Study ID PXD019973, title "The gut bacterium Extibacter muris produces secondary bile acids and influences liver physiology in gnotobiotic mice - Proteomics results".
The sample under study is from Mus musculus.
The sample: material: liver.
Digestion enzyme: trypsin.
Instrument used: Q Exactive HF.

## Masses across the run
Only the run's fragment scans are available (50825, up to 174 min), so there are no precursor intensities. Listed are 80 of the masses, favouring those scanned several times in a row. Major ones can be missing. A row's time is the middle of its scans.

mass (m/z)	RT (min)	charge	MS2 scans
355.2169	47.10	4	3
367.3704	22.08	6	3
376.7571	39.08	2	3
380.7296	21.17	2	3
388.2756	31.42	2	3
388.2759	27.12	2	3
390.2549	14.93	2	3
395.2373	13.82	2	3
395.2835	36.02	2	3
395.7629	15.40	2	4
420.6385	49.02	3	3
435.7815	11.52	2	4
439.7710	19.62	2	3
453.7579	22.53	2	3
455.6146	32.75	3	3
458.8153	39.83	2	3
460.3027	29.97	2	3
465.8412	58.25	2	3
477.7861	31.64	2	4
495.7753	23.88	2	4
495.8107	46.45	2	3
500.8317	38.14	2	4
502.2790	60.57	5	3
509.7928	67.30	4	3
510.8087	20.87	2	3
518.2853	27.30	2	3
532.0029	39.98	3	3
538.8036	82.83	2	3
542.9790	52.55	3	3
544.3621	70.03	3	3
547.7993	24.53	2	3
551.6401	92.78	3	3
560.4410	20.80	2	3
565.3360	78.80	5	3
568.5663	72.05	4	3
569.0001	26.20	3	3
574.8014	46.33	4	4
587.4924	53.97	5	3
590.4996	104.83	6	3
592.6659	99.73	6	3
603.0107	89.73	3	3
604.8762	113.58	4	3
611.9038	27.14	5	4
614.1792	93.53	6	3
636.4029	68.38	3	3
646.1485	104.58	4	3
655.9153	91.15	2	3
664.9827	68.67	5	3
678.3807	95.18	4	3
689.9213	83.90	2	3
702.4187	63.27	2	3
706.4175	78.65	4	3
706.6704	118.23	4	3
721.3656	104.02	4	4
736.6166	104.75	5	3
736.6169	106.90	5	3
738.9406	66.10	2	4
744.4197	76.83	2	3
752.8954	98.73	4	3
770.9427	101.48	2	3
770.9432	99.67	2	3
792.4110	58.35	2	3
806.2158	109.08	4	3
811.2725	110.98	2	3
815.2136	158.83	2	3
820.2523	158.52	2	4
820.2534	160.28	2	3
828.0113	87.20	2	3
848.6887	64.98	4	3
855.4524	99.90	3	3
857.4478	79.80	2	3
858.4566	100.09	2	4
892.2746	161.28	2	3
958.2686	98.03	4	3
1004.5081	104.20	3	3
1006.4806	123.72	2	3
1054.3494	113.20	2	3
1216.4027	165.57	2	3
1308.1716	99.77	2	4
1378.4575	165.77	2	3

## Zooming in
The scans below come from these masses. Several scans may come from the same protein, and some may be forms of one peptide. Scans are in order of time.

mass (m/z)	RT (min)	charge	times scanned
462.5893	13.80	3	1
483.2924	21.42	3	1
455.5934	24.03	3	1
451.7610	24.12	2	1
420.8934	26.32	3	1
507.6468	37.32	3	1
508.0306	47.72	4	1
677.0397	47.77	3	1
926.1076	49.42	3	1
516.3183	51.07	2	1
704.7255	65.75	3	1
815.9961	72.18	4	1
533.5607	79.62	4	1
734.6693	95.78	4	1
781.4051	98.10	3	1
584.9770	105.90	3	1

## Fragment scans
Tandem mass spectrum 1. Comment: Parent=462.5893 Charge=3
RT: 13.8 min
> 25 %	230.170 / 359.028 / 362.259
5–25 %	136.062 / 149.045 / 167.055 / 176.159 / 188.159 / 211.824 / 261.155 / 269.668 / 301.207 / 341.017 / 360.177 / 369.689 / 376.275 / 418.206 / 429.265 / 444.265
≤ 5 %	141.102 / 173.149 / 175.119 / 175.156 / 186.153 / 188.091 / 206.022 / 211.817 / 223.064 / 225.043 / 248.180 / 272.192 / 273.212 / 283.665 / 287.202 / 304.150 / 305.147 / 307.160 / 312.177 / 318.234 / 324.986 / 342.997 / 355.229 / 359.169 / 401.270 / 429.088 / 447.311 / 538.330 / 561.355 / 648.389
Labelled peaks: 376.275 is y1, 447.311 is y2, 561.355 is y3, 648.389 is y4, 301.207 is b1, 429.265 is b2, 283.665 is b3^2, 312.177 is b4^2, 369.689 is b5^2, 273.212 is a1, 401.270 is a2, 538.330 is a3, 230.170 is intact tag
Putative peptide: (tmt)-AQHGDSNAK(tmt) (90%)
Protein: Xanthine dehydrogenase/oxidase (Xdh, Q00519)

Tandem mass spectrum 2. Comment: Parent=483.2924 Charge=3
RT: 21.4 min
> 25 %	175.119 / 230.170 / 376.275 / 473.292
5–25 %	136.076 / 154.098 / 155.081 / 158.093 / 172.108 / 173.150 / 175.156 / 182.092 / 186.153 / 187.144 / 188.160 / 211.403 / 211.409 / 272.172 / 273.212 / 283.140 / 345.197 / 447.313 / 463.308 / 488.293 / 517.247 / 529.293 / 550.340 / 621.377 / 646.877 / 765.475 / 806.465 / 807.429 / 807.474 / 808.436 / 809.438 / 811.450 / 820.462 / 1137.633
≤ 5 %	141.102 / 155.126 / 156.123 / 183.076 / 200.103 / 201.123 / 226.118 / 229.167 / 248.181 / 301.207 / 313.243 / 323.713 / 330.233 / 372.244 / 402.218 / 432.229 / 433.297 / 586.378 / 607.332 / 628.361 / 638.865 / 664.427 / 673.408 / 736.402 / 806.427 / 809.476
Labelled peaks: 175.119 is y1, 323.713 is y3^2, 488.293 is y6^2, 473.292 is b2, 586.378 is b3, 673.408 is b4, 158.093 is y1-NH3, 230.170 is intact tag
Putative peptide: K(tmt)DISENK(tmt)R (55%); alternatively none of these (45%)
Protein: Heat shock cognate 71 kDa protein (Hspa8, P63017), if the peptide is right

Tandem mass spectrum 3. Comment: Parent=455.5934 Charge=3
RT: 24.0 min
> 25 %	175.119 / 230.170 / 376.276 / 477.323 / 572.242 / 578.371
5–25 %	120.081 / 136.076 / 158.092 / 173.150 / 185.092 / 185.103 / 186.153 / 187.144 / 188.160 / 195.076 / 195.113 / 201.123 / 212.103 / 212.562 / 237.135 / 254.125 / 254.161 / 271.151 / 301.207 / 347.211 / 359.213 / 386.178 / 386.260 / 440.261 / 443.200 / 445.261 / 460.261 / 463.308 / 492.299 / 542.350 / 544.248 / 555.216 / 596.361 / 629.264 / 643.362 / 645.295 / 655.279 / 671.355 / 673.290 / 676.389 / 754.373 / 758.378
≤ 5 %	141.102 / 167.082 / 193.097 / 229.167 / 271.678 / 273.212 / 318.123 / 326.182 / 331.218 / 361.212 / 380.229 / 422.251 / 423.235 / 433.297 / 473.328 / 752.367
Labelled peaks: 175.119 is y1, 440.261 is y4, 596.361 is y5, 347.211 is y6^2, 460.261 is y8^2, 301.207 is b1, 445.261 is b3, 671.355 is b5, 158.092 is y1-NH3, 326.182 is y3-NH3, 422.251 is y4-H2O, 423.235 is y4-NH3, 676.389 is y6-NH3, 273.212 is a1, 643.362 is a5, 230.170 is intact tag
Putative peptide: (tmt)-ASGPEPRPPAR as its M+1 isotope (99%)
Protein: BSD domain-containing protein 1 (Bsdc1, Q80Y55)

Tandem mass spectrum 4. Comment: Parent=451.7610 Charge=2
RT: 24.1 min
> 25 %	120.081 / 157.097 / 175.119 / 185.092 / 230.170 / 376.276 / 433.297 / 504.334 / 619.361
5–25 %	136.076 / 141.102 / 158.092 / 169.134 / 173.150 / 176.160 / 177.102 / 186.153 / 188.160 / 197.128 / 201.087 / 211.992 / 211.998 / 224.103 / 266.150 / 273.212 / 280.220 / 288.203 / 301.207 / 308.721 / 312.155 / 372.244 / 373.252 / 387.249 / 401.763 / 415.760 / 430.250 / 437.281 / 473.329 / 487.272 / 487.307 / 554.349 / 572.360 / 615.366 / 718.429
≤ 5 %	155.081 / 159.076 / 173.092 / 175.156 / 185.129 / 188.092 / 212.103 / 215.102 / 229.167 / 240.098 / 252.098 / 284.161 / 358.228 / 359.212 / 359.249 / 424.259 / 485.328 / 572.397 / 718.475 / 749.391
Labelled peaks: 376.276 is y1, 433.297 is y2, 504.334 is y3, 619.361 is y4, 718.429 is y5, 185.092 is b2, 284.161 is b3, 359.249 is y1-NH3, 487.307 is y3-NH3, 266.150 is b3-H2O, 157.097 is a2, 312.155 is internal-PVD, 230.170 is intact tag
Putative peptide: SPVDAGK(tmt) (98%)
Protein: Carboxymethylenebutenolidase homolog (Cmbl, Q8R1G2)

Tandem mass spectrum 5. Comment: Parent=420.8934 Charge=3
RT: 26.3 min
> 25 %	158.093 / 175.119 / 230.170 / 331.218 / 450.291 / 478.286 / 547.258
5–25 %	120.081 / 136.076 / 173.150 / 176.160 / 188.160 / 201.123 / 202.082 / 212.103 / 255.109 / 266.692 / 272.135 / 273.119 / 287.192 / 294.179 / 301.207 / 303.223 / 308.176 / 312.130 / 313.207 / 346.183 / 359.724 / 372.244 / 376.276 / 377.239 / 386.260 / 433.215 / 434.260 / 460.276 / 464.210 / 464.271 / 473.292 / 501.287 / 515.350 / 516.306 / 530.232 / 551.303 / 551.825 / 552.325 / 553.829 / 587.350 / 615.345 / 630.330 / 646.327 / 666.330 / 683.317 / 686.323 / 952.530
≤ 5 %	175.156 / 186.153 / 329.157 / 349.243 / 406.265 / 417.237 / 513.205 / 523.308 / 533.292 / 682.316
Labelled peaks: 175.119 is y1, 346.183 is y3, 433.215 is y4, 547.258 is y5, 646.327 is y6, 331.218 is b1, 478.286 is b2, 615.345 is b3, 308.176 is b3^2, 158.093 is y1-NH3, 272.135 is y2-NH3, 329.157 is y3-NH3, 530.232 is y5-NH3, 460.276 is b2-H2O, 303.223 is a1, 450.291 is a2, 587.350 is a3, 202.082 is internal-NS, 120.081 is immonium F, 230.170 is intact tag
Putative peptide: (tmt)-TFHVNSGNR (99%)
Protein: Pregnancy zone protein (Pzp, Q61838)

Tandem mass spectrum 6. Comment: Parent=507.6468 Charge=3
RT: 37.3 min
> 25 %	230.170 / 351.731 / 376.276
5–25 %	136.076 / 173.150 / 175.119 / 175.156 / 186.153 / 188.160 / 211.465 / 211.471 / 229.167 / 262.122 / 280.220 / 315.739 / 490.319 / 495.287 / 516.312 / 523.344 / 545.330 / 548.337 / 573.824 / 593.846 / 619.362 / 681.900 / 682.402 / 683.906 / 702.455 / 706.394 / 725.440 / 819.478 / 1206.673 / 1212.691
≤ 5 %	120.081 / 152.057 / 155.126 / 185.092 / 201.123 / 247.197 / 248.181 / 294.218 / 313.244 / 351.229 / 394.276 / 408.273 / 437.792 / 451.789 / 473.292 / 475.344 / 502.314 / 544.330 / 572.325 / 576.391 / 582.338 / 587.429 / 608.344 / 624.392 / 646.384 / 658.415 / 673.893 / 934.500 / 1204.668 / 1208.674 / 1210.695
Labelled peaks: 376.276 is y1, 490.319 is y2, 619.362 is y3, 706.394 is y4, 819.478 is y5, 934.500 is y6, 587.429 is b1, 294.218 is b1^2, 702.455 is b2, 351.731 is b2^2, 408.273 is b3^2, 451.789 is b4^2, 516.312 is b5^2, 473.292 is y2-NH3, 230.170 is intact tag
Putative peptide: (tmt)-K(tmt)DISENK(tmt) (99%)
Protein: Heat shock cognate 71 kDa protein (Hspa8, P63017)

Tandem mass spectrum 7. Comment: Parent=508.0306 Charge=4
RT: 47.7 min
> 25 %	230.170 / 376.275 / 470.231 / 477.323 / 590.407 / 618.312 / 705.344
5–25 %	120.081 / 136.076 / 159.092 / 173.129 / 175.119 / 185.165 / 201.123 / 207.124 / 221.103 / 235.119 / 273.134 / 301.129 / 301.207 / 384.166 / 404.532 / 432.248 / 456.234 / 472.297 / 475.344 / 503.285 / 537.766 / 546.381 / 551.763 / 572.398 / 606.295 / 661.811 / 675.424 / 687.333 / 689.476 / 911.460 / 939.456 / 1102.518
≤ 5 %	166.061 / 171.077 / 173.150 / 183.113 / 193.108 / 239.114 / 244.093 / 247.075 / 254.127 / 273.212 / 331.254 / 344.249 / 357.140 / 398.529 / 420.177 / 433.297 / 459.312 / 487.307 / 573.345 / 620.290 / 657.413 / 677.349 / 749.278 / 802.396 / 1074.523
Labelled peaks: 376.275 is y1, 477.323 is y2, 590.407 is y3, 689.476 is y4, 301.207 is b1, 432.248 is b2, 503.285 is b3, 618.312 is b4, 705.344 is b5, 802.396 is b6, 939.456 is b7, 470.231 is b7^2, 1102.518 is b8, 551.763 is b8^2, 620.290 is b9^2, 459.312 is y2-H2O, 572.398 is y3-H2O, 687.333 is b5-H2O, 661.811 is b10-H2O^2, 273.212 is a1, 677.349 is a5, 911.460 is a7, 1074.523 is a8, 173.129 is internal-TV-CO, 183.113 is internal-TV-H2O, 201.123 is internal-TV, 207.124 is internal-PH-CO, 221.103 is internal-HT-H2O, 235.119 is internal-PH, 239.114 is internal-HT, 273.134 is internal-HY-CO, 301.129 is internal-HY, 136.076 is immonium Y, 230.170 is intact tag
Putative peptide: (tmt)-AMADSPHYHTVLTK(tmt) (99%)
Protein: Cystathionine beta-synthase (Cbs, Q91WT9)

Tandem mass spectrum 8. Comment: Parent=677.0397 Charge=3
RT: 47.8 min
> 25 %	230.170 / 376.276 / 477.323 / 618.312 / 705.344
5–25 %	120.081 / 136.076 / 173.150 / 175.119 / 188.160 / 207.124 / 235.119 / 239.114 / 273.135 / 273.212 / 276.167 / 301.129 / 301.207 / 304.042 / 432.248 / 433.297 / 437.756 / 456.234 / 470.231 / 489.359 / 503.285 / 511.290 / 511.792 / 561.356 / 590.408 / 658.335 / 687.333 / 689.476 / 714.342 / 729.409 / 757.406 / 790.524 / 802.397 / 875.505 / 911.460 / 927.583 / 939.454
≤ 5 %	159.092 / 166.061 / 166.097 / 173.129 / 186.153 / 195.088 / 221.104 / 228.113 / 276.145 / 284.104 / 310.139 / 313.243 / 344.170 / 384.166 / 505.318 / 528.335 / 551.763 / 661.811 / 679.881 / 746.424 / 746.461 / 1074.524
The same neutral mass as scan 7, at another charge and at about the same time. Recurring here: scan 7's b6, b7, b7^2, b8^2, y1, y2, y3 and y4.
Labelled peaks: 376.276 is y1, 477.323 is y2, 590.408 is y3, 689.476 is y4, 790.524 is y5, 927.583 is y6, 301.207 is b1, 432.248 is b2, 503.285 is b3, 618.312 is b4, 705.344 is b5, 802.397 is b6, 939.454 is b7, 470.231 is b7^2, 551.763 is b8^2, 687.333 is b5-H2O, 661.811 is b10-H2O^2, 273.212 is a1, 911.460 is a7, 207.124 is internal-PH-CO, 221.104 is internal-HT-H2O, 235.119 is internal-PH, 239.114 is internal-HT, 273.135 is internal-HY-CO, 301.129 is internal-HY, 136.076 is immonium Y, 230.170 is intact tag
Putative peptide: (tmt)-AMADSPHYHTVLTK(tmt) (99%)
Protein: Cystathionine beta-synthase (Cbs, Q91WT9)

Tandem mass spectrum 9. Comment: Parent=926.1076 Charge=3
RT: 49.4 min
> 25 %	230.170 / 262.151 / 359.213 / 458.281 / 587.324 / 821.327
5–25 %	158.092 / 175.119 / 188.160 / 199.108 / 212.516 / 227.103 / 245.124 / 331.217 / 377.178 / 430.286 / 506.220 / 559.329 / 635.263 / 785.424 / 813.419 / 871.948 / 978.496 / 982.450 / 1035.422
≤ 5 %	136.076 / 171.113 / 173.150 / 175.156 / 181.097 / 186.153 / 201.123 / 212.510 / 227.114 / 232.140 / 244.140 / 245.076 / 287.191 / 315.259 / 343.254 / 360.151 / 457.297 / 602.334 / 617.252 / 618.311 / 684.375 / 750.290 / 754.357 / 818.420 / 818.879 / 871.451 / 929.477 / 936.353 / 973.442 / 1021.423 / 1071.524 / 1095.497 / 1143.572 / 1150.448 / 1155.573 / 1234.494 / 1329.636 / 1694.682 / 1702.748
Labelled peaks: 175.119 is y1, 262.151 is y2, 377.178 is y3, 506.220 is y4, 635.263 is y5, 750.290 is y6, 821.327 is y7, 936.353 is y8, 1035.422 is y9, 1150.448 is y10, 754.357 is y11^2, 818.879 is y12^2, 982.450 is y15^2, 1095.497 is y17^2, 359.213 is b1, 458.281 is b2, 587.324 is b3, 684.375 is b4, 813.419 is b5, 871.451 is b11^2, 978.496 is b13^2, 1071.524 is b15^2, 158.092 is y1-NH3, 244.140 is y2-H2O, 245.124 is y2-NH3, 360.151 is y3-NH3, 617.252 is y5-H2O, 973.442 is y15-H2O^2, 331.217 is a1, 430.286 is a2, 559.329 is a3, 785.424 is a5, 171.113 is internal-PT-CO, 181.097 is internal-PT-H2O, 199.108 is internal-PT, 227.103 is internal-EP, 245.076 is internal-DE, 602.334 is internal-EK(tmt)D, 929.477 is internal-PTEEK(tmt)D, 230.170 is intact tag, 871.948 is b11^2 13C
Putative peptide: (tmt)-EVEPEPTEEK(tmt)DVDADEEDSR (99%)
Protein: Eukaryotic translation initiation factor 2 subunit 2 (Eif2s2, Q99L45)

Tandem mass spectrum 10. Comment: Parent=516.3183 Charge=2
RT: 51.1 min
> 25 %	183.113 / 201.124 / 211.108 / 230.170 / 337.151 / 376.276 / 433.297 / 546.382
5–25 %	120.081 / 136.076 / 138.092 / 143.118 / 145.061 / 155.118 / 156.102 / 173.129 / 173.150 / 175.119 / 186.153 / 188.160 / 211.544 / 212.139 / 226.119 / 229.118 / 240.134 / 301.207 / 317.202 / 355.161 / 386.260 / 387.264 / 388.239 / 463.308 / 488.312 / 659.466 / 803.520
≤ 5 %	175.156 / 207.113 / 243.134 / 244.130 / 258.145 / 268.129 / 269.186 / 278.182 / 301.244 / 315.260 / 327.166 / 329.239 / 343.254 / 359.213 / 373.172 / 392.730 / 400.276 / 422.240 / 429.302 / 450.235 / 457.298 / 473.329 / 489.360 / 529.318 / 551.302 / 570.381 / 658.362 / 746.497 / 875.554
Labelled peaks: 376.276 is y1, 433.297 is y2, 546.382 is y3, 659.466 is y4, 746.497 is y5, 803.520 is y6, 229.118 is b2, 373.172 is b4, 211.108 is b2-H2O, 268.129 is b3-H2O, 355.161 is b4-H2O, 201.124 is a2, 258.145 is a3, 145.061 is internal-GS, 226.119 is internal-VGS-H2O, 244.130 is internal-VGS, 230.170 is intact tag
Putative peptide: EVGSIIGK(tmt) (99%)
Protein: Poly(rC)-binding protein 1 (Pcbp1, P60335) (or a close relative)

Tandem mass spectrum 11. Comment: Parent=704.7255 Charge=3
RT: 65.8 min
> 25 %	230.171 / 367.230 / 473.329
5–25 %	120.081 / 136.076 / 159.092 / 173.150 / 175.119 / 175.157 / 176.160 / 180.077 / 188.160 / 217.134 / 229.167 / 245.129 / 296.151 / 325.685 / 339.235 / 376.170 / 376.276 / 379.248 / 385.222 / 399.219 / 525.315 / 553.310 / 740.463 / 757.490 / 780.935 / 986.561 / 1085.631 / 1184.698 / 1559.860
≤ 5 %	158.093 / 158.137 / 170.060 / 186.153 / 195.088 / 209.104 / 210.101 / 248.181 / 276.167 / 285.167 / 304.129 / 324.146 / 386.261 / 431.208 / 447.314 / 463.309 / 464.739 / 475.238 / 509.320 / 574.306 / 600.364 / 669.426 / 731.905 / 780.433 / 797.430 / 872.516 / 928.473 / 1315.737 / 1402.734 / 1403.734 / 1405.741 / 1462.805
Labelled peaks: 376.276 is y1, 473.329 is y2, 757.490 is y5, 379.248 is y5^2, 872.516 is y6, 986.561 is y7, 1085.631 is y8, 1184.698 is y9, 1315.737 is y10, 1462.805 is y11, 731.905 is y11^2, 1559.860 is y12, 780.433 is y12^2, 367.230 is b1, 553.310 is b2, 325.685 is b3^2, 797.430 is b4, 399.219 is b4^2, 928.473 is b5, 464.739 is b5^2, 669.426 is y4-NH3, 740.463 is y5-NH3, 339.235 is a1, 525.315 is a2, 217.134 is internal-PF-CO, 245.129 is internal-PF, 285.167 is internal-AGR, 376.170 is internal-PFM, 431.208 is internal-WPF, 475.238 is internal-PFMV, 574.306 is internal-PFMVV, 120.081 is immonium F, 159.092 is immonium W, 230.171 is intact tag, 780.935 is y12^2 13C
Putative peptide: (tmt)-HWPFMVVNDAGRPK(tmt) (99%)
Protein: Heat shock cognate 71 kDa protein (Hspa8, P63017)

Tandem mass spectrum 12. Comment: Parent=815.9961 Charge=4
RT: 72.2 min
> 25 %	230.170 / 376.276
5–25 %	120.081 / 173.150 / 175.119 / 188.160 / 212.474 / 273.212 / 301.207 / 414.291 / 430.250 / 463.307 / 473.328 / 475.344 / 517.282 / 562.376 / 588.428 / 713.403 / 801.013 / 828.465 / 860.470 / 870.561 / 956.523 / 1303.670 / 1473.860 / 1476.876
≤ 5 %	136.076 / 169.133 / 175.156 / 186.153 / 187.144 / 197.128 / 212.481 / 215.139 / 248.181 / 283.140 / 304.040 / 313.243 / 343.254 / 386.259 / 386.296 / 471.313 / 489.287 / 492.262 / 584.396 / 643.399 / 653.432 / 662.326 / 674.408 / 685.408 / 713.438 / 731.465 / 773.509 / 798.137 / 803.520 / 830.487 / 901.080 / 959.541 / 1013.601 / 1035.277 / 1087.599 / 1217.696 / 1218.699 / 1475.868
Labelled peaks: 376.276 is y1, 475.344 is y2, 588.428 is y3, 773.509 is y5, 870.561 is y6, 801.013 is y10^2, 653.432 is y11^3, 301.207 is b1, 430.250 is b2, 517.282 is b3, 713.403 is b5, 860.470 is b6, 959.541 is b7, 1087.599 is b8, 1303.670 is b10, 273.212 is a1, 489.287 is a3, 685.408 is a5, 283.140 is internal-PGQ, 731.465 is internal-K(tmt)PIY, 120.081 is immonium F, 136.076 is immonium Y, 230.170 is intact tag
Putative peptide: (tmt)-AESPVFVQTDK(tmt)PIYK(tmt)PGQIVK(tmt) (90%)
Protein: Pregnancy zone protein (Pzp, Q61838)

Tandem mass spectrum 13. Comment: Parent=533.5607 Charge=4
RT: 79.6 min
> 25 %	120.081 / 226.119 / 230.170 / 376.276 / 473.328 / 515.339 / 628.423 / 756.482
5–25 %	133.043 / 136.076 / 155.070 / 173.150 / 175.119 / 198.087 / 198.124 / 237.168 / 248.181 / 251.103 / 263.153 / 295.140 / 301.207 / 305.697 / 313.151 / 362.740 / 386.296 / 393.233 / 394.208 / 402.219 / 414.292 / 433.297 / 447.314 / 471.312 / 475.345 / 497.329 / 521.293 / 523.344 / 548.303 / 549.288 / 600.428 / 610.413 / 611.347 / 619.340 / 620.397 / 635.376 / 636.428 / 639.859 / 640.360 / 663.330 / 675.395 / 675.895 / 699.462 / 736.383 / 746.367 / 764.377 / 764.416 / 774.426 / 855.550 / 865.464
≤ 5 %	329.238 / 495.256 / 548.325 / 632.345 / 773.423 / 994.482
Labelled peaks: 376.276 is y1, 475.345 is y2, 635.376 is y3, 764.416 is y4, 865.464 is y5, 301.207 is b1, 414.292 is b2, 515.339 is b3, 628.423 is b4, 699.462 is b5, 756.482 is b6, 855.550 is b7, 497.329 is b3-H2O, 610.413 is b4-H2O, 386.296 is a2, 600.428 is a4, 198.124 is internal-PQ-CO, 226.119 is internal-PQ, 295.140 is internal-PQS-H2O, 313.151 is internal-PQS, 133.043 is immonium C(cam), 230.170 is intact tag
Putative peptide: (tmt)-AITIAGVPQSVTEC(cam)VK(tmt) (99%)
Protein: Poly(rC)-binding protein 1 (Pcbp1, P60335)

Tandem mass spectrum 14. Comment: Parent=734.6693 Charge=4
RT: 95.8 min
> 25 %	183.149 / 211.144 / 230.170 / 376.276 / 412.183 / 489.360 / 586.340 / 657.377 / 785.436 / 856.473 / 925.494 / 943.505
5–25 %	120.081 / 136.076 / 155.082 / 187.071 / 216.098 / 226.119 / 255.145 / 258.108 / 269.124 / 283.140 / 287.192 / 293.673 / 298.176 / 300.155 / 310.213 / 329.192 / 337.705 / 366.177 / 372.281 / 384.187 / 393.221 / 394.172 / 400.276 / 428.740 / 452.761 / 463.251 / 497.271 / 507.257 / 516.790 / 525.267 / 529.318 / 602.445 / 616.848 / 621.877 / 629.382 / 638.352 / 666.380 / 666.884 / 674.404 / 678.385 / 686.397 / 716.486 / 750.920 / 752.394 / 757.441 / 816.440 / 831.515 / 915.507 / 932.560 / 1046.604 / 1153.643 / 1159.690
Labelled peaks: 376.276 is y1, 489.360 is y2, 602.445 is y3, 716.486 is y4, 831.515 is y5, 932.560 is y6, 1046.604 is y7, 1159.690 is y8, 287.192 is b1, 400.276 is b2, 529.318 is b3, 586.340 is b4, 657.377 is b5, 785.436 is b6, 856.473 is b7, 943.505 is b8, 1153.643 is b10, 925.494 is b8-H2O, 372.281 is a2, 629.382 is a5, 757.441 is a6, 915.507 is a8, 155.082 is internal-PG, 183.149 is internal-PL-CO, 187.071 is internal-EG, 211.144 is internal-PL, 216.098 is internal-NT, 226.119 is internal-PGA, 258.108 is internal-EGA, 283.140 is internal-PGAG, 298.176 is internal-SPL, 300.155 is internal-IEG, 310.213 is internal-PLV, 384.187 is internal-QASP, 412.183 is internal-PGAGE, 525.267 is internal-PGAGEI, 230.170 is intact tag
Putative peptide: (tmt)-GIEGAQASPLVPGAGEIINTDNIIK(tmt) (99%)
Protein: ATP-binding cassette sub-family D member 3 (Abcd3, P55096)

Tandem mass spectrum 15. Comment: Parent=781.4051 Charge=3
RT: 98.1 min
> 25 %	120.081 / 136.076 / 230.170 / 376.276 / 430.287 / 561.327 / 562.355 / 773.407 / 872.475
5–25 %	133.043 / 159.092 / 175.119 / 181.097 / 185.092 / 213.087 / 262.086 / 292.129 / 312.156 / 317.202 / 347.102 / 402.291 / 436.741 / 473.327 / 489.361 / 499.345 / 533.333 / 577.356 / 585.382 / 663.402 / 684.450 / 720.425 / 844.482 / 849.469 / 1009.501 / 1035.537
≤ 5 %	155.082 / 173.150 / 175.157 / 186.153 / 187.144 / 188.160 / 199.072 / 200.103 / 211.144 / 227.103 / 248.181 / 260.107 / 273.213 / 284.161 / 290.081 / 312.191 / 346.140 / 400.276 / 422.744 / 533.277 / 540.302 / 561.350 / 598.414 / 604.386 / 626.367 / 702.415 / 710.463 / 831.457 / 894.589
Labelled peaks: 376.276 is y1, 562.355 is y2, 663.402 is y3, 720.425 is y4, 849.469 is y5, 1009.501 is y6, 317.202 is b1, 430.287 is b2, 561.327 is b3, 773.407 is b5, 872.475 is b6, 1035.537 is b7, 702.415 is y4-H2O, 831.457 is y5-H2O, 402.291 is a2, 533.333 is a3, 844.482 is a6, 185.092 is internal-PD-CO, 200.103 is internal-QA, 213.087 is internal-PD, 260.107 is internal-VC(cam), 262.086 is internal-C(cam)E-CO, 290.081 is internal-C(cam)E, 292.129 is internal-YQ, 312.156 is internal-PDV, 347.102 is internal-C(cam)EG, 133.043 is immonium C(cam), 136.076 is immonium Y, 159.092 is immonium W, 230.170 is intact tag
Putative peptide: (tmt)-SLMPDVYQAVC(cam)EGTWK(tmt) (99%)
Protein: a variant or close relative of Long-chain fatty acid transport protein 5 (Slc27a5, Q4LDG0)

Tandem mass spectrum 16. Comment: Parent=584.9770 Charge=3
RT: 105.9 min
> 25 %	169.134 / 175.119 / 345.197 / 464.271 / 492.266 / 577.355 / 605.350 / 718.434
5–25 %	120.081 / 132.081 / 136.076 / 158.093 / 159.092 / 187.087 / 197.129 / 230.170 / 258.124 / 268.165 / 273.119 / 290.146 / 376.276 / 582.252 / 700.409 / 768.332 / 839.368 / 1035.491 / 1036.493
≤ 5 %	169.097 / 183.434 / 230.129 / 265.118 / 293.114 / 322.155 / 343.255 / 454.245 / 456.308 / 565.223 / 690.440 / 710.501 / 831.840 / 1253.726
Labelled peaks: 175.119 is y1, 290.146 is y2, 582.252 is y4, 768.332 is y5, 839.368 is y6, 1035.491 is y8, 345.197 is b1, 492.266 is b2, 605.350 is b3, 718.434 is b4, 158.093 is y1-NH3, 273.119 is y2-NH3, 565.223 is y4-NH3, 464.271 is a2, 577.355 is a3, 690.440 is a4, 169.134 is internal-PV-CO, 197.129 is internal-PV, 230.129 is internal-AW-CO, 258.124 is internal-AW, 265.118 is internal-YE-CO, 268.165 is internal-PVA, 293.114 is internal-YE, 454.245 is internal-PVAW, 120.081 is immonium F, 136.076 is immonium Y, 159.092 is immonium W, 230.170 is intact tag, 1036.493 is y8 13C
Putative peptide: (tmt)-DFLIPVAWYEDR (99%)
Protein: Homogentisate 1,2-dioxygenase (Hgd, O09173)

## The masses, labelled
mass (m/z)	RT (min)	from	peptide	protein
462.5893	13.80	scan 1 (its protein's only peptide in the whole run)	(tmt)-AQHGDSNAK(tmt)	Xdh (rests on one peptide)
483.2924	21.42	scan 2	K(tmt)DISENK(tmt)R (uncertain)	Hspa8, if the peptide is right
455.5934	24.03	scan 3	(tmt)-ASGPEPRPPAR as its M+1 isotope	Bsdc1
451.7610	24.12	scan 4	SPVDAGK(tmt)	Cmbl
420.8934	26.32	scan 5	(tmt)-TFHVNSGNR	Pzp
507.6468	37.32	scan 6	(tmt)-K(tmt)DISENK(tmt)	Hspa8
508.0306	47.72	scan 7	(tmt)-AMADSPHYHTVLTK(tmt)	Cbs
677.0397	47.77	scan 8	(tmt)-AMADSPHYHTVLTK(tmt)	Cbs
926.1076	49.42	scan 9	(tmt)-EVEPEPTEEK(tmt)DVDADEEDSR	Eif2s2
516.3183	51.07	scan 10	EVGSIIGK(tmt)	Pcbp1 (or a close relative)
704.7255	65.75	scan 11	(tmt)-HWPFMVVNDAGRPK(tmt)	Hspa8
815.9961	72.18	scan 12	(tmt)-AESPVFVQTDK(tmt)PIYK(tmt)PGQIVK(tmt)	Pzp
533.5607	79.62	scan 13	(tmt)-AITIAGVPQSVTEC(cam)VK(tmt)	Pcbp1
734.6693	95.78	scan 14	(tmt)-GIEGAQASPLVPGAGEIINTDNIIK(tmt)	Abcd3
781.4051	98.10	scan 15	(tmt)-SLMPDVYQAVC(cam)EGTWK(tmt)	a variant or close relative of Slc27a5
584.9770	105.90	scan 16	(tmt)-DFLIPVAWYEDR	Hgd

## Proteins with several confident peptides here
- Scans 5 and 12: 2 peptides of Pregnancy zone protein (Pzp, Q61838). These scans cover residues 123-143 and 1307-1315 of its 1495 residues.
- Scans 6 and 11: 2 peptides of Heat shock cognate 71 kDa protein (Hspa8, P63017). These scans cover residues 89-102 and 251-257 of its 646 residues. Scan 2 may belong here too.
- Scans 10 and 13: 2 peptides of Poly(rC)-binding protein 1 (Pcbp1, P60335). These scans cover residues 24-31 and 145-160 of its 356 residues. 1 of the peptides could also come from a close relative.